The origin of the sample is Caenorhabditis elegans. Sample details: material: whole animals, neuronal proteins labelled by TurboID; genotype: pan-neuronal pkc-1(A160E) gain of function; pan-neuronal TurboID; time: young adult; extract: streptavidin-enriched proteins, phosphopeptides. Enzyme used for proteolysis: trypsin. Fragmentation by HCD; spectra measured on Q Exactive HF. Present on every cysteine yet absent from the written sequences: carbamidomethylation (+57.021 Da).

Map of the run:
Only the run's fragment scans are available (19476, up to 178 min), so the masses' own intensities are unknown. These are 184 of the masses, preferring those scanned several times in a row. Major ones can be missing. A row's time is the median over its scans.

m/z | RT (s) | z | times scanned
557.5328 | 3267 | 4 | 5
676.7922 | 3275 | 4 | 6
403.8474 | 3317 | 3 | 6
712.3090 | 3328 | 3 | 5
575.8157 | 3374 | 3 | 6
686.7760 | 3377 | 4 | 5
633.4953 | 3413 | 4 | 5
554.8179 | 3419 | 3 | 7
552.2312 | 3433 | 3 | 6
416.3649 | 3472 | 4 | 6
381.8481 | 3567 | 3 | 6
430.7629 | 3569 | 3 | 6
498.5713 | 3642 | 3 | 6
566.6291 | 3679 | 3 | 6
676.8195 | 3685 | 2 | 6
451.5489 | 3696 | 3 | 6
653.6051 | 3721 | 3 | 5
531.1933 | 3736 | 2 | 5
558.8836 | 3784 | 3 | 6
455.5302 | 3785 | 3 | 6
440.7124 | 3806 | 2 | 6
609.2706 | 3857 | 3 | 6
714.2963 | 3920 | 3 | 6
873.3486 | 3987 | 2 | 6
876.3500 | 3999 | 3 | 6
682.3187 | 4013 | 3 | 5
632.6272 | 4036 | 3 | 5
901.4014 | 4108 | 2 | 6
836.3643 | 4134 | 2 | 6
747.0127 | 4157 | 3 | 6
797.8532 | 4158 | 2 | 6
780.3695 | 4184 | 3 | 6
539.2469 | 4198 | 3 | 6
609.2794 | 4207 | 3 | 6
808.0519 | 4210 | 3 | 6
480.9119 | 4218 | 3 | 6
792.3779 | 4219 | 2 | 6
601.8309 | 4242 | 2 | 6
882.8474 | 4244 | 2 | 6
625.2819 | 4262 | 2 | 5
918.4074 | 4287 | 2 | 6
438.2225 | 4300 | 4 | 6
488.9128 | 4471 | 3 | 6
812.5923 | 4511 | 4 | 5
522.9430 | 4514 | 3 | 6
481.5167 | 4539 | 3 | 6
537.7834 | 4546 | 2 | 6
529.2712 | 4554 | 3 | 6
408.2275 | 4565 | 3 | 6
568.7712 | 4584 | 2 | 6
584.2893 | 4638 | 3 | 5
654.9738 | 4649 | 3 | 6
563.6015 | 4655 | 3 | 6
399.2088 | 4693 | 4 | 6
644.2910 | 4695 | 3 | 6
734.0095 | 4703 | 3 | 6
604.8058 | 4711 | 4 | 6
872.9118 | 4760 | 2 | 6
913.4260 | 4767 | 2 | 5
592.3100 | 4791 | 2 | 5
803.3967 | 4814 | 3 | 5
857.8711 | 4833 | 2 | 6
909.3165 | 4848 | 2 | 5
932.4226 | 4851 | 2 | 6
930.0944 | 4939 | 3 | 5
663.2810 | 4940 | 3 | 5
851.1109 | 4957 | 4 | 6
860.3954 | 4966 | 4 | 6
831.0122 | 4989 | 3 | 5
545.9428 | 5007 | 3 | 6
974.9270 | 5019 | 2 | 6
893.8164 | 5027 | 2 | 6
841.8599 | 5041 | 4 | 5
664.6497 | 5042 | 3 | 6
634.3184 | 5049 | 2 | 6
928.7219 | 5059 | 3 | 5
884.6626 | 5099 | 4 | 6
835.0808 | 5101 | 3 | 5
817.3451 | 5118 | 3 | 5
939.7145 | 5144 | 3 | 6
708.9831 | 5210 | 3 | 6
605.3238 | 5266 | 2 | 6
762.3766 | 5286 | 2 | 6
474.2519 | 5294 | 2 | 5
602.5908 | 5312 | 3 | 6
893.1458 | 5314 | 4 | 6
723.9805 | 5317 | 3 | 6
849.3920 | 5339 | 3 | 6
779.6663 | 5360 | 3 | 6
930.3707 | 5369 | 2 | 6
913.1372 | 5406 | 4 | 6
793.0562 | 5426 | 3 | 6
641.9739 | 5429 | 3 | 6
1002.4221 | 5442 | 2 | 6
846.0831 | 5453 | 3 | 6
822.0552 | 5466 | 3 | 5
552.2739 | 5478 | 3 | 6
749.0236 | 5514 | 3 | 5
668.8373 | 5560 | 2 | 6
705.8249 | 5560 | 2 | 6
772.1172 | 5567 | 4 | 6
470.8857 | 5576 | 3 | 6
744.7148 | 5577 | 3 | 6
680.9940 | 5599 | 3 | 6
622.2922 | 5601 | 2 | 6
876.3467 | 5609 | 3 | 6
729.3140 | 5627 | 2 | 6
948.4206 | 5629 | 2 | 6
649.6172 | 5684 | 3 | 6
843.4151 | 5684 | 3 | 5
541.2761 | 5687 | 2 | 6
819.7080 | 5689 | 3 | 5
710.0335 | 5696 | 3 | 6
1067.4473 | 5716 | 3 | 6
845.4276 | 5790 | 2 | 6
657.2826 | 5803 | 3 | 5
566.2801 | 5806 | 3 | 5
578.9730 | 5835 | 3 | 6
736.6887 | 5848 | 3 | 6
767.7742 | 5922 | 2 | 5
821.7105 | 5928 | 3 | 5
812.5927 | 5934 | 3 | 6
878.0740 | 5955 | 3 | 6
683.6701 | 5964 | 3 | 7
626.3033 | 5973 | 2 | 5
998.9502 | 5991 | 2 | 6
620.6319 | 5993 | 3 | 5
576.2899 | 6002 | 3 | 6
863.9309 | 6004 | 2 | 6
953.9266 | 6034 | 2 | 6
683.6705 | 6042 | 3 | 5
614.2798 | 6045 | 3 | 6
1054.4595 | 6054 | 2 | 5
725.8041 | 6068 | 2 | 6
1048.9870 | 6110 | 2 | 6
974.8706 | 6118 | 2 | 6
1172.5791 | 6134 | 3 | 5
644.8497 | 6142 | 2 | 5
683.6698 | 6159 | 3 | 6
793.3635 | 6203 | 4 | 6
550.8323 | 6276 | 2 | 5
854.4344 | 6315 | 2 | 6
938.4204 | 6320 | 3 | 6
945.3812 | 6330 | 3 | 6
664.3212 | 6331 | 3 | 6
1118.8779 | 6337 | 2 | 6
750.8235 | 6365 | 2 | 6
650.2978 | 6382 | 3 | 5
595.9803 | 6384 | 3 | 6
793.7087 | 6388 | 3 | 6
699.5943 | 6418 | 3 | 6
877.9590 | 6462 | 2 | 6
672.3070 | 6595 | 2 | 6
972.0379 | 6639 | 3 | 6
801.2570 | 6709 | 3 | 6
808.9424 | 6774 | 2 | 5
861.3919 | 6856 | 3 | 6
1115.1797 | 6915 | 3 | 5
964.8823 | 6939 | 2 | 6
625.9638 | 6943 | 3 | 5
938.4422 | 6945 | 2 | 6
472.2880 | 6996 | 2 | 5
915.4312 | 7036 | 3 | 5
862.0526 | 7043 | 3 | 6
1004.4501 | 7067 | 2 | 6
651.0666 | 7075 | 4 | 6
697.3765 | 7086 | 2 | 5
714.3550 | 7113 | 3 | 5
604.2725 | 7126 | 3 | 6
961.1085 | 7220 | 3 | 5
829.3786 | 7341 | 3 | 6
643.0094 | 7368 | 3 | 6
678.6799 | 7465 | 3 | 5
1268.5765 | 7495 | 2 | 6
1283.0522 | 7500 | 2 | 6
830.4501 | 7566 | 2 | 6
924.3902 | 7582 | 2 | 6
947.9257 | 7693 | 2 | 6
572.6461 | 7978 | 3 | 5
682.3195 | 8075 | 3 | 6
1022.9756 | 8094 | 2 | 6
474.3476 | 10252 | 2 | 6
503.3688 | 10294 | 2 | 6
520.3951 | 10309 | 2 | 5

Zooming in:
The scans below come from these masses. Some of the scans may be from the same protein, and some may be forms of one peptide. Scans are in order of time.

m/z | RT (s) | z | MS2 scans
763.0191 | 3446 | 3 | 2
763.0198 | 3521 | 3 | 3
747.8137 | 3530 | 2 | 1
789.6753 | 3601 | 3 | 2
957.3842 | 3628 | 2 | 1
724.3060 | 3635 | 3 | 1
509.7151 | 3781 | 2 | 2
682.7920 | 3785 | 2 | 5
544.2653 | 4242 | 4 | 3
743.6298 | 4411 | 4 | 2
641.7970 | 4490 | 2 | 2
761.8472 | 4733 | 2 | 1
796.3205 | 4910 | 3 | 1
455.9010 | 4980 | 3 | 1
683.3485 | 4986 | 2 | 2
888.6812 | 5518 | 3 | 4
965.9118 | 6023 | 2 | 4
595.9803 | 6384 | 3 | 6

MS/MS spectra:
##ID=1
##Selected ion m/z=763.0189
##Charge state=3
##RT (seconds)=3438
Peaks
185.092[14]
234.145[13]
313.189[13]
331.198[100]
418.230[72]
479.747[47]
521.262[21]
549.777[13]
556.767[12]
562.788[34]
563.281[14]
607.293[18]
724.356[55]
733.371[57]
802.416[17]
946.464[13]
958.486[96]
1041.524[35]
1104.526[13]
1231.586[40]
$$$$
Candidate peptides:
1) KRTESEASGTTT[Phospho]PQSEVSPSK | 65%
2) KRTESEASGT[Phospho]TTPQSEVSPSK | 10%
3) KRTESEASGTT[Phospho]TPQSEVSPSK | 5%
The peaks do not settle the modification site.
Source protein: SAP domain-containing protein (acin-1, P91156), if the peptide is right
Annotated peaks for the leading candidate: 234.145 = y2 | 331.198 = y3 | 418.230 = y4 | 733.371 = y7 | 958.486 = y9 | 479.747 = y9(2+) | 802.416 = b7 | 946.464 = b9 | 313.189 = y3-H2O | 1041.524 = y10-H3PO4 | 521.262 = y10-H3PO4(2+) | 1231.586 = b12-H3PO4 | 185.092 = int. SP

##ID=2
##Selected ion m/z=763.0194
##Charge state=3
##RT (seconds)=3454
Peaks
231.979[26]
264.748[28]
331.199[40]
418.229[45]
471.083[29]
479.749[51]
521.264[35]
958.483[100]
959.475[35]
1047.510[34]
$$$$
Candidate peptides:
1) KRTESEASGTTT[Phospho]PQSEVSPSK | 65%
2) KRTESEASGTT[Phospho]TPQSEVSPSK | 15%
The peaks do not settle the modification site.
Source protein: SAP domain-containing protein (acin-1, P91156), if the peptide is right
Annotated peaks for the leading candidate: 331.199 = y3 | 418.229 = y4 | 958.483 = y9 | 479.749 = y9(2+) | 1047.510 = b10 | 521.264 = y10-H3PO4(2+)

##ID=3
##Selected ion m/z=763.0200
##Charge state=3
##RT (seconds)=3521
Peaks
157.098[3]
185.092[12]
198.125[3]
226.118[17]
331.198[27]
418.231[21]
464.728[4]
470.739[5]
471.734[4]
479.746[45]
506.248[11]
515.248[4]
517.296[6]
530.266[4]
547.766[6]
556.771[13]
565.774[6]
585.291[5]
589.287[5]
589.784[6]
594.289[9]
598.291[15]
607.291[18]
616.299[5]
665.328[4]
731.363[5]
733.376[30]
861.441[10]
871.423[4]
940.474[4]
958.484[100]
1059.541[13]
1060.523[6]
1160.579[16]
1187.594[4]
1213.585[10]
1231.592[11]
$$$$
Candidate peptides:
1) KRTESEAS[Phospho]GTTTPQSEVSPSK | 85%
2) KRTES[Phospho]EASGTTTPQSEVSPSK | 10%
The peaks do not settle the modification site.
Source protein: SAP domain-containing protein (acin-1, P91156)
Annotated peaks for the leading candidate: 331.198 = y3 | 418.231 = y4 | 517.296 = y5 | 733.376 = y7 | 861.441 = y8 | 958.484 = y9 | 479.746 = y9(2+) | 1059.541 = y10 | 530.266 = y10(2+) | 1160.579 = y11 | 731.363 = b6 | 157.098 = y3-H2O(2+) | 940.474 = y9-H2O | 470.739 = y9-H2O(2+) | 585.291 = b5-NH3 | 871.423 = b8-H3PO4 | 464.728 = b9-H3PO4(2+) | 515.248 = b10-H3PO4(2+) | 565.774 = b11-H3PO4(2+) | 1231.592 = b12-H3PO4 | 616.299 = b12-H3PO4(2+) | 185.092 = int. SP | 198.125 = int. PQ-CO | 226.118 = int. PQ

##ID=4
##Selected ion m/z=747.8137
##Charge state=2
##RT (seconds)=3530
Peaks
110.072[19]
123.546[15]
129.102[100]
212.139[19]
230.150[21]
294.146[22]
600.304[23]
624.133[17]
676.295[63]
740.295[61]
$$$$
Candidate peptides:
1) KTS[Phospho]TSGIPDSM[Oxidation]M[Oxidation]K | 35%
2) KTSTS[Phospho]GIPDSM[Oxidation]M[Oxidation]K | 30%
3) KTST[Phospho]SGIPDSM[Oxidation]M[Oxidation]K | 15%
The peaks do not settle the modification site.
Source protein: Autophagy-related protein 2 (atg-2, Q21480)
Annotated peaks for the leading candidate: 294.146 = y2 | 740.295 = y6 | 230.150 = b2 | 129.102 = y1-H2O | 676.295 = y6-CH4SO | 212.139 = b2-H2O

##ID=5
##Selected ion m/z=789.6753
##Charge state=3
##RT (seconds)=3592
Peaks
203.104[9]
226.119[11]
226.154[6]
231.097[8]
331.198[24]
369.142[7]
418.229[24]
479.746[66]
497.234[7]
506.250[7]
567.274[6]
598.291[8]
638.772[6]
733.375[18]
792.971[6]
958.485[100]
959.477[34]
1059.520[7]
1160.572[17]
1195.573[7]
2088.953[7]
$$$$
Candidate peptides:
1) KRTES[Phospho]EAS[Phospho]GTTTPQSEVSPSK | 25%
2) KRT[Phospho]ESEAS[Phospho]GTTTPQSEVSPSK | 15%
3) KRT[Phospho]ES[Phospho]EASGTTTPQSEVSPSK | 15%
4) KRTES[Phospho]EASGT[Phospho]TTPQSEVSPSK | 5%
The peaks do not settle the modification site.
Source protein: SAP domain-containing protein (acin-1, P91156), if the peptide is right
Annotated peaks for the leading candidate: 331.198 = y3 | 418.229 = y4 | 733.375 = y7 | 958.485 = y9 | 479.746 = y9(2+) | 1059.520 = y10 | 1160.572 = y11 | 203.104 = int. TT | 226.119 = int. PQ | 231.097 = int. TE

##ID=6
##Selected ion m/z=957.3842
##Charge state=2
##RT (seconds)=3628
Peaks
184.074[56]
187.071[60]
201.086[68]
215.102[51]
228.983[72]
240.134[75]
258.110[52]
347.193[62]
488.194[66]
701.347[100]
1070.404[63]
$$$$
Candidate peptides:
1) VDAETAQESDS[Phospho]PQEAEK | 75%
2) VDAETAQES[Phospho]DSPQEAEK | 15%
The peaks do not settle the modification site.
Source protein: SAP domain-containing protein (acin-1, P91156)
Annotated peaks for the leading candidate: 347.193 = y3 | 701.347 = y6 | 1070.404 = y9 | 215.102 = b2

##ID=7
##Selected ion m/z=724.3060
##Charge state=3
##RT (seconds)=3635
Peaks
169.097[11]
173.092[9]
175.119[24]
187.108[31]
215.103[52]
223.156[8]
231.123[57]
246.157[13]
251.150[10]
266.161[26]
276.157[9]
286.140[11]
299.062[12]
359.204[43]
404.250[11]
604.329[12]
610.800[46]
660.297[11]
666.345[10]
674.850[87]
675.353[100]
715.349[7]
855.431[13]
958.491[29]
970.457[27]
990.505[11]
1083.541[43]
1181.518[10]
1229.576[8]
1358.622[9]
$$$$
Candidate peptides:
1) VDAETAQESDS[Phospho]PQEAEKEK | 70%
2) VDAETAQES[Phospho]DSPQEAEKEK | 15%
The peaks do not settle the modification site.
Source protein: SAP domain-containing protein (acin-1, P91156)
Annotated peaks for the leading candidate: 276.157 = y2 | 404.250 = y3 | 604.329 = y5 | 958.491 = y8 | 215.103 = b2 | 286.140 = b3 | 1229.576 = y11-H3PO4 | 1358.622 = y12-H3PO4 | 187.108 = a2

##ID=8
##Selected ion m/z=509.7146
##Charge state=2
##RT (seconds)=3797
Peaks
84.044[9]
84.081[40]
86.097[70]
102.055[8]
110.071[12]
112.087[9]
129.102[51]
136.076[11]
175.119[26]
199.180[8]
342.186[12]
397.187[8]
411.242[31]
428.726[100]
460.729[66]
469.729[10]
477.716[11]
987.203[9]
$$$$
Candidate peptides: none found

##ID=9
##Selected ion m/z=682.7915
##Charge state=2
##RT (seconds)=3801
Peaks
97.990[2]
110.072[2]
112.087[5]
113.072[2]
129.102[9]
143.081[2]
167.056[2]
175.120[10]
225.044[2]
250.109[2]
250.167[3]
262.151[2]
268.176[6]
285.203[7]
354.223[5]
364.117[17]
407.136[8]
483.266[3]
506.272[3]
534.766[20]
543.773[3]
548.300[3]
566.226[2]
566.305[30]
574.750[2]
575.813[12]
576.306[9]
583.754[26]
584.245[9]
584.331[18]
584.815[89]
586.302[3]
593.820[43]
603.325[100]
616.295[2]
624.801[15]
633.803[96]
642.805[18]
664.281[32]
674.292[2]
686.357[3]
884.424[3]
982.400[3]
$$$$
Candidate peptides:
1) KRS[Phospho]ET[Phospho]PPFSR | 99%
Source protein: SAP domain-containing protein (acin-1, P91156)
Annotated peaks: 175.120 = y1 | 262.151 = y2 | 506.272 = y4 | 603.325 = y5 | 285.203 = b2 | 586.302 = y5-NH3 | 686.357 = y6-H3PO4 | 982.400 = y8-H3PO4 | 268.176 = b2-NH3 | 354.223 = b3-H3PO4 | 483.266 = b4-H3PO4 | 664.281 = b5-H3PO4 | 633.803 = precursor-H3PO4(2+) | 112.087 = R-NH3 immonium

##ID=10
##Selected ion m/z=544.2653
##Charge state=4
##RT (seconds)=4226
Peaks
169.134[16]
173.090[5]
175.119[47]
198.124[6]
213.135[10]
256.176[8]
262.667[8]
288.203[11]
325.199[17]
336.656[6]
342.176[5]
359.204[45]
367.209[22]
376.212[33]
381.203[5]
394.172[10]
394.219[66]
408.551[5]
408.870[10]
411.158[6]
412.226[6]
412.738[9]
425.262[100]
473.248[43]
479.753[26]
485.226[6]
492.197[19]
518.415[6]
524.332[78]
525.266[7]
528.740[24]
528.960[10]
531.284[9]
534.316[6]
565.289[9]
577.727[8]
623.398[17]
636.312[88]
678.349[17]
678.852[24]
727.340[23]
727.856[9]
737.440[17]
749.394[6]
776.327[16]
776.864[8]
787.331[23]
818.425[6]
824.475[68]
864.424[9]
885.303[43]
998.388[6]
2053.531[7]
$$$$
Candidate peptides:
1) RVS[Phospho]S[Phospho]PSSRHPVSNVVHIR | 55%
2) RVSS[Phospho]PSS[Phospho]RHPVSNVVHIR | 10%
3) RVS[Phospho]SPSS[Phospho]RHPVSNVVHIR | 10%
4) RVSS[Phospho]PS[Phospho]SRHPVSNVVHIR | 10%
The peaks do not settle the modification site.
Source protein: SAP domain-containing protein (acin-1, P91156)
Annotated peaks for the leading candidate: 175.119 = y1 | 288.203 = y2 | 425.262 = y3 | 213.135 = y3(2+) | 524.332 = y4 | 262.667 = y4(2+) | 623.398 = y5 | 737.440 = y6 | 824.475 = y7 | 412.738 = y7(2+) | 528.960 = y14(3+) | 256.176 = b2 | 577.727 = b9(2+) | 776.327 = b13(2+) | 325.199 = b3-H3PO4 | 492.197 = b4-H3PO4 | 528.740 = b9-H3PO4(2+) | 727.340 = b13-H3PO4(2+) | 776.864 = b14-H3PO4(2+)

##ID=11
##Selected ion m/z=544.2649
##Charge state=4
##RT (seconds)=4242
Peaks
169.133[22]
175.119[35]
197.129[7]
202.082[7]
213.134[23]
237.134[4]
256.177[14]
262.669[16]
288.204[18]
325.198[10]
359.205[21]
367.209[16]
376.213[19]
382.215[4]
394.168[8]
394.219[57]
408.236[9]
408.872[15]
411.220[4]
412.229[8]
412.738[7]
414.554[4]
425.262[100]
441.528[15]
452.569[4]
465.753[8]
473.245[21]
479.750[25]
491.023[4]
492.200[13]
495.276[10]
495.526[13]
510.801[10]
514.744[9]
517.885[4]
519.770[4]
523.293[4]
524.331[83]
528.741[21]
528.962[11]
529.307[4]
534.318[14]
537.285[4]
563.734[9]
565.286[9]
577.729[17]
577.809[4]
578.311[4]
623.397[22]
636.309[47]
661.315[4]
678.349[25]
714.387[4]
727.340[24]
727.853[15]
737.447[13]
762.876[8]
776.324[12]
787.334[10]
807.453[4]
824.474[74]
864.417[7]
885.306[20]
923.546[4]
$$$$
Candidate peptides:
1) RVS[Phospho]S[Phospho]PSSRHPVSNVVHIR | 30%
2) RVSS[Phospho]PSS[Phospho]RHPVSNVVHIR | 20%
3) RVSS[Phospho]PS[Phospho]SRHPVSNVVHIR | 15%
4) RVS[Phospho]SPSS[Phospho]RHPVSNVVHIR | 15%
The peaks do not settle the modification site.
Source protein: SAP domain-containing protein (acin-1, P91156)
Annotated peaks for the leading candidate: 175.119 = y1 | 288.204 = y2 | 425.262 = y3 | 213.134 = y3(2+) | 524.331 = y4 | 262.669 = y4(2+) | 623.397 = y5 | 737.447 = y6 | 824.474 = y7 | 412.738 = y7(2+) | 923.546 = y8 | 510.801 = y9(2+) | 528.962 = y14(3+) | 256.177 = b2 | 577.729 = b9(2+) | 776.324 = b13(2+) | 517.885 = b13(3+) | 408.236 = y3-NH3 | 807.453 = y7-NH3 | 325.198 = b3-H3PO4 | 492.200 = b4-H3PO4 | 528.741 = b9-H3PO4(2+) | 727.340 = b13-H3PO4(2+) | 519.770 = precursor-H3PO4(4+) | 169.133 = int. PV-CO | 197.129 = int. PV | 202.082 = int. SN | 237.134 = int. VH | 565.286 = int. PSSRH

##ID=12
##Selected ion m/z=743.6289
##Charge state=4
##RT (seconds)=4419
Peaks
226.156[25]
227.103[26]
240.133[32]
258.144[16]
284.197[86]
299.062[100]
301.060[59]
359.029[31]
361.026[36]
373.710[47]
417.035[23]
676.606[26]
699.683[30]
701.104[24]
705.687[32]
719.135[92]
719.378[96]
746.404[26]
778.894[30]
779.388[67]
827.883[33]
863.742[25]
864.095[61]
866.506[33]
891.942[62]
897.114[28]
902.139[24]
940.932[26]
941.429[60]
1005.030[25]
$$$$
Candidate peptides:
1) VAIVEKPEPKPEPITETEAS[Phospho]PSKASEK | 45%
2) VAIVEKPEPKPEPITET[Phospho]EASPSKASEK | 10%
3) VAIVEKPEPKPEPIT[Phospho]ETEASPSKASEK | 5%
The peaks do not settle the modification site.
Source protein: SAP domain-containing protein (acin-1, P91156), if the peptide is right
Annotated peaks for the leading candidate: 746.404 = y7 | 373.710 = y7(2+) | 827.883 = y15(2+) | 940.932 = y17(2+) | 863.742 = y23(3+) | 701.104 = y25(4+) | 284.197 = b3 | 866.506 = b8 | 258.144 = y2-H2O | 778.894 = y15-H3PO4(2+) | 891.942 = y17-H3PO4(2+) | 719.135 = precursor-H3PO4(4+)

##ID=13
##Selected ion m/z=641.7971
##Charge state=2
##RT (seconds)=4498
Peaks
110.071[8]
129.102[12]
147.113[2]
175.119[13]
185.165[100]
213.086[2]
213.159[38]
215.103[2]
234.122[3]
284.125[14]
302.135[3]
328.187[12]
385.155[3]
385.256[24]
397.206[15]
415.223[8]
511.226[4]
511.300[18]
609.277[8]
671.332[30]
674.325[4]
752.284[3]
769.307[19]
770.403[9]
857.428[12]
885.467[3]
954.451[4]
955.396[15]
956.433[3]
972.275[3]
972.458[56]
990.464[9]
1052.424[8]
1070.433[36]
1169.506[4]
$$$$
Candidate peptides:
1) IVDSVCGS[Phospho]PIR | 99%
Source protein: PUM-HD domain-containing protein (puf-8, Q09487)
Annotated peaks: 175.119 = y1 | 385.256 = y3 | 609.277 = y5 | 769.307 = y6 | 385.155 = y6(2+) | 955.396 = y8 | 1070.433 = y9 | 1169.506 = y10 | 213.159 = b2 | 328.187 = b3 | 415.223 = b4 | 674.325 = b6 | 511.300 = y5-H3PO4 | 671.332 = y6-H3PO4 | 752.284 = y6-NH3 | 770.403 = y7-H3PO4 | 857.428 = y8-H3PO4 | 972.458 = y9-H3PO4 | 1052.424 = y9-H2O | 397.206 = b4-H2O | 185.165 = a2 | 215.103 = int. VD | 284.125 = int. VDS-H2O | 302.135 = int. VDS

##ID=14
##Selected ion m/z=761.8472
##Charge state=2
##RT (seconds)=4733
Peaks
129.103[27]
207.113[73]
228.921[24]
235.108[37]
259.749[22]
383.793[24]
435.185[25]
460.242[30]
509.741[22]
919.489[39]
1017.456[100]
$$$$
Candidate peptides:
1) SFEAAPPS[Phospho]PVPSEK | 85%
Source protein: Protein tfg-1 (tfg-1, Q9U1W1)
Annotated peaks: 460.242 = y4 | 1017.456 = y9 | 235.108 = b2 | 435.185 = b4 | 129.103 = y1-H2O | 919.489 = y9-H3PO4 | 207.113 = a2

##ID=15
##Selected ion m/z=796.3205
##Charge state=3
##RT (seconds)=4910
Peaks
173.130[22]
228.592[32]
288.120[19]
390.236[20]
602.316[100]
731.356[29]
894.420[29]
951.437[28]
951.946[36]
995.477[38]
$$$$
Candidate peptides:
1) T[Phospho]PGYDTYENSSPTYEPDAATK | 30%
2) TPGYDTYENSS[Phospho]PTYEPDAATK | 25%
3) TPGYDTYENS[Phospho]SPTYEPDAATK | 15%
4) TPGY[Phospho]DTYENSSPTYEPDAATK | 5%
The peaks do not settle the modification site.
Source protein: Transcription elongation factor SPT5 (spt-5, Q21338), if the peptide is right
Annotated peaks for the leading candidate: 390.236 = y4 | 602.316 = y6 | 731.356 = y7 | 894.420 = y8 | 995.477 = y9

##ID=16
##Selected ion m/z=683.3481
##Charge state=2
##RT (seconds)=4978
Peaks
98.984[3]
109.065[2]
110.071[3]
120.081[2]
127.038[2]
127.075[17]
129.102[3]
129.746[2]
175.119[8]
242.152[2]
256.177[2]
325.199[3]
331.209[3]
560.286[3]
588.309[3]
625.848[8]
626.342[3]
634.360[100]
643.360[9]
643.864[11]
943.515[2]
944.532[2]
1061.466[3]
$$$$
Candidate peptides:
1) RVS[Phospho]LLEQEGVR | 99%
Source protein: glutamate synthase (NADH) (CELE_W07E11.1, K8F7V7)
Annotated peaks: 175.119 = y1 | 331.209 = y3 | 588.309 = y5 | 943.515 = y8 | 256.177 = b2 | 325.199 = b3-H3PO4 | 634.360 = precursor-H3PO4(2+)

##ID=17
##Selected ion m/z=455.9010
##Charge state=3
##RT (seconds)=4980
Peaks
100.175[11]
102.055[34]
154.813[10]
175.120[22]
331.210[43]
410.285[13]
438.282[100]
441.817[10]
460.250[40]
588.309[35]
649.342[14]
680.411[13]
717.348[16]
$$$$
The same neutral mass as scan 16, at another charge and at about the same time. Recurring here: that scan's y1, y3 and y5.
Candidate peptides:
1) RVS[Phospho]LLEQEGVR | 99%
Source protein: glutamate synthase (NADH) (CELE_W07E11.1, K8F7V7)
Annotated peaks: 175.120 = y1 | 331.210 = y3 | 460.250 = y4 | 588.309 = y5 | 717.348 = y6 | 649.342 = b5 | 438.282 = b4-H3PO4 | 680.411 = b6-H3PO4 | 102.055 = E immonium

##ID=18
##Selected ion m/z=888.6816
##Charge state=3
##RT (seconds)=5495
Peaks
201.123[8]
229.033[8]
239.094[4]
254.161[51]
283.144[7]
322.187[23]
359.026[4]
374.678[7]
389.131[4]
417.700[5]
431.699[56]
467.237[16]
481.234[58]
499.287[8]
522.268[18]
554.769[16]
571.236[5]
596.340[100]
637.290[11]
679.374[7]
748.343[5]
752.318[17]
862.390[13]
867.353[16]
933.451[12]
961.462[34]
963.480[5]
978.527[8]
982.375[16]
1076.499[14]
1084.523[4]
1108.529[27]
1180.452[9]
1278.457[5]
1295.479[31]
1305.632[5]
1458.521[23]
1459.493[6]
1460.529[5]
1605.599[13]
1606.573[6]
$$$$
Candidate peptides:
1) RPHNQDNVFYDS[Phospho]EDDDDAEFR | 99%
Source protein: Nesprin-1 (vab-10, G5EFM4)
Annotated peaks: 322.187 = y2 | 522.268 = y4 | 637.290 = y5 | 752.318 = y6 | 867.353 = y7 | 982.375 = y8 | 254.161 = b2 | 748.343 = b6 | 374.678 = b6(2+) | 862.390 = b7 | 431.699 = b7(2+) | 961.462 = b8 | 481.234 = b8(2+) | 1108.529 = b9 | 554.769 = b9(2+) | 1458.521 = y12-H3PO4 | 1605.599 = y13-H3PO4

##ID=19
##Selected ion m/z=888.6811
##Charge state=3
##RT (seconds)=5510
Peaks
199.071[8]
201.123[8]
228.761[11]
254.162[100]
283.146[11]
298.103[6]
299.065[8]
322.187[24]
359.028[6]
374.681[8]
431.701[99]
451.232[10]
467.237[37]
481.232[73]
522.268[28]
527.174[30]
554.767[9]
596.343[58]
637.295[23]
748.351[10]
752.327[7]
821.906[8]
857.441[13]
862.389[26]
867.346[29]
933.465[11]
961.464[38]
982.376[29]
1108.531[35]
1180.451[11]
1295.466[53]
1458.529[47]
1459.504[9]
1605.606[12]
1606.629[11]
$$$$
The same precursor as scan 18 and at about the same time. Recurring here: scan 18's b9, b9(2+), y2, y4, y5, y6, y7 and y8.
Candidate peptides:
1) RPHNQDNVFYDS[Phospho]EDDDDAEFR | 99%
Source protein: Nesprin-1 (vab-10, G5EFM4)
Annotated peaks: 322.187 = y2 | 451.232 = y3 | 522.268 = y4 | 637.295 = y5 | 752.327 = y6 | 867.346 = y7 | 982.376 = y8 | 254.162 = b2 | 748.351 = b6 | 374.681 = b6(2+) | 862.389 = b7 | 431.701 = b7(2+) | 961.464 = b8 | 481.232 = b8(2+) | 1108.531 = b9 | 554.767 = b9(2+) | 1180.451 = y10-H3PO4 | 1295.466 = y11-H3PO4 | 1458.529 = y12-H3PO4 | 1605.606 = y13-H3PO4 | 933.465 = a8

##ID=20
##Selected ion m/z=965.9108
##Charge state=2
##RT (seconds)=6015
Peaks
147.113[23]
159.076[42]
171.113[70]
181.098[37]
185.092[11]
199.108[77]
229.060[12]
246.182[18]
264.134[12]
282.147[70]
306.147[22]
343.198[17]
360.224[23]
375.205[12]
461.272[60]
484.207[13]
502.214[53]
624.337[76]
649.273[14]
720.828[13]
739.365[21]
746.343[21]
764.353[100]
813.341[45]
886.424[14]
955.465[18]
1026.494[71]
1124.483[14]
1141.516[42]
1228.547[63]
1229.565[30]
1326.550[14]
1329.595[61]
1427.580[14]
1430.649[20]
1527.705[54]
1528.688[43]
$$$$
Candidate peptides:
1) SAFPTTSDAS[Phospho]FDYTNVK | 99%
Source protein: glutamate synthase (NADH) (CELE_W07E11.1, K8F7V7)
Annotated peaks: 147.113 = y1 | 246.182 = y2 | 360.224 = y3 | 461.272 = y4 | 624.337 = y5 | 739.365 = y6 | 886.424 = y7 | 1124.483 = y9 | 1326.550 = y11 | 1427.580 = y12 | 813.341 = y14(2+) | 159.076 = b2 | 306.147 = b3 | 343.198 = y3-NH3 | 955.465 = y8-H3PO4 | 1026.494 = y9-H3PO4 | 1141.516 = y10-H3PO4 | 1228.547 = y11-H3PO4 | 1329.595 = y12-H3PO4 | 1430.649 = y13-H3PO4 | 1527.705 = y14-H3PO4 | 764.353 = y14-H3PO4(2+) | 171.113 = int. PT-CO | 181.098 = int. PT-H2O | 199.108 = int. PT | 502.214 = int. PTTSD

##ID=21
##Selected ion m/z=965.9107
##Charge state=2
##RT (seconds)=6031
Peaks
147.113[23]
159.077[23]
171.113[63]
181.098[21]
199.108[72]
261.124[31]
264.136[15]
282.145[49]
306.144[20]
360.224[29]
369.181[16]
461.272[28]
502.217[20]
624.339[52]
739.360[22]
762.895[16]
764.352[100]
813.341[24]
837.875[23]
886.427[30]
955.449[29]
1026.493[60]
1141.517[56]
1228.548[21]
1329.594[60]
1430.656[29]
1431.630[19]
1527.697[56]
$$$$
The same precursor as scan 20 and at about the same time. The peaks in common include that scan's b3, y1, y3, y4, y5, y6, y7 and y14(2+).
Candidate peptides:
1) SAFPTTSDAS[Phospho]FDYTNVK | 99%
Source protein: glutamate synthase (NADH) (CELE_W07E11.1, K8F7V7)
Annotated peaks: 147.113 = y1 | 360.224 = y3 | 461.272 = y4 | 624.339 = y5 | 739.360 = y6 | 886.427 = y7 | 813.341 = y14(2+) | 159.077 = b2 | 306.144 = b3 | 955.449 = y8-H3PO4 | 1026.493 = y9-H3PO4 | 1141.517 = y10-H3PO4 | 1228.548 = y11-H3PO4 | 1329.594 = y12-H3PO4 | 1430.656 = y13-H3PO4 | 1527.697 = y14-H3PO4 | 764.352 = y14-H3PO4(2+) | 837.875 = y15-H3PO4(2+) | 171.113 = int. PT-CO | 181.098 = int. PT-H2O | 199.108 = int. PT | 502.217 = int. PTTSD

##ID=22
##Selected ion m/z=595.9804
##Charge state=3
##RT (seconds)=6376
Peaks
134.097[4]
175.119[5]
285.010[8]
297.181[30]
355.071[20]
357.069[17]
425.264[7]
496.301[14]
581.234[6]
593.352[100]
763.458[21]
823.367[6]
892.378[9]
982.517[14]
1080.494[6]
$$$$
Candidate peptides:
1) KAS[Phospho]VDIESLGIPAHLR | 90%
2) KASVDIES[Phospho]LGIPAHLR | 5%
The peaks do not settle the modification site.
Source protein: glutamate synthase (NADH) (CELE_W07E11.1, K8F7V7)
Annotated peaks for the leading candidate: 175.119 = y1 | 425.264 = y3 | 496.301 = y4 | 593.352 = y5 | 297.181 = y5(2+) | 763.458 = y7 | 581.234 = b5 | 823.367 = b7 | 1080.494 = b10 | 892.378 = b8-H2O | 982.517 = b10-H3PO4

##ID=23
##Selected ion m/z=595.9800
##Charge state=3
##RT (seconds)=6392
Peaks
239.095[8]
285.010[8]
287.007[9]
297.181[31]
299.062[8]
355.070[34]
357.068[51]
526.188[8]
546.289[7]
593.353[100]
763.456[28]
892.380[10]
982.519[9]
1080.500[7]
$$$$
Candidate peptides:
1) KAS[Phospho]VDIESLGIPAHLR | 35%
2) KASVDIES[Phospho]LGIPAHLR | 25%
The peaks do not settle the modification site.
Source protein: glutamate synthase (NADH) (CELE_W07E11.1, K8F7V7), if the peptide is right
Annotated peaks for the leading candidate: 593.353 = y5 | 297.181 = y5(2+) | 763.456 = y7 | 1080.500 = b10 | 892.380 = b8-H2O | 982.519 = b10-H3PO4

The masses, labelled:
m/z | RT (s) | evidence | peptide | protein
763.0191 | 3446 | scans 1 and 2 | KRTESEASGTTT[Phospho]PQSEVSPSK (uncertain) | acin-1, if the peptide is right
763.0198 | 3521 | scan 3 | KRTESEAS[Phospho]GTTTPQSEVSPSK (site uncertain) | acin-1
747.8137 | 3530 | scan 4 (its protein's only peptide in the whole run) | KTS[Phospho]TSGIPDSM[Oxidation]M[Oxidation]K (site uncertain) | atg-2 (rests on one peptide)
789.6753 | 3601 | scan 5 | KRTES[Phospho]EAS[Phospho]GTTTPQSEVSPSK (only a guess) | acin-1, if the peptide is right
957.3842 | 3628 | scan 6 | VDAETAQESDS[Phospho]PQEAEK (site uncertain) | acin-1
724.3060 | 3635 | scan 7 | VDAETAQESDS[Phospho]PQEAEKEK (site uncertain) | acin-1
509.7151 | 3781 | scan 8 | unassigned | -
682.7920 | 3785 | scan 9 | KRS[Phospho]ET[Phospho]PPFSR | acin-1
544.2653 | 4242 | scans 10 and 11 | RVS[Phospho]S[Phospho]PSSRHPVSNVVHIR (site uncertain) | acin-1
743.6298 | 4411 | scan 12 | VAIVEKPEPKPEPITETEAS[Phospho]PSKASEK (only a guess) | acin-1, if the peptide is right
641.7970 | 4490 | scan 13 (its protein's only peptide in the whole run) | IVDSVCGS[Phospho]PIR | puf-8 (rests on one peptide)
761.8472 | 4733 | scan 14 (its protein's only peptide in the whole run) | SFEAAPPS[Phospho]PVPSEK | tfg-1 (rests on one peptide)
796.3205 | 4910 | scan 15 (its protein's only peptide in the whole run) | T[Phospho]PGYDTYENSSPTYEPDAATK (only a guess) | spt-5, if the peptide is right (rests on one peptide)
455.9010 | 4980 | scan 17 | RVS[Phospho]LLEQEGVR | glutamate synthase (NADH) (K8F7V7)
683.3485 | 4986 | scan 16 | RVS[Phospho]LLEQEGVR | glutamate synthase (NADH) (K8F7V7)
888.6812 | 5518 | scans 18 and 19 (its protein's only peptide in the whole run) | RPHNQDNVFYDS[Phospho]EDDDDAEFR | vab-10 (rests on one peptide)
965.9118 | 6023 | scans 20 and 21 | SAFPTTSDAS[Phospho]FDYTNVK | glutamate synthase (NADH) (K8F7V7)
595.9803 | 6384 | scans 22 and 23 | KAS[Phospho]VDIESLGIPAHLR (site uncertain) | glutamate synthase (NADH) (K8F7V7)

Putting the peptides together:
- Scans 3, 6, 7, 9, 10 and 11: 5 peptides of SAP domain-containing protein (acin-1, P91156). These scans cover residues 79-99, 174-192, 282-299 and 466-475 of its 580 residues. Scans 1, 2, 5 and 12 may belong here too.
- Scans 16, 17, 20, 21 and 22: 3 peptides of glutamate synthase (NADH) (CELE_W07E11.1, K8F7V7). These scans cover residues 813-829, 1658-1673 and 1880-1890 of its 2185 residues. Scan 23 may belong here too.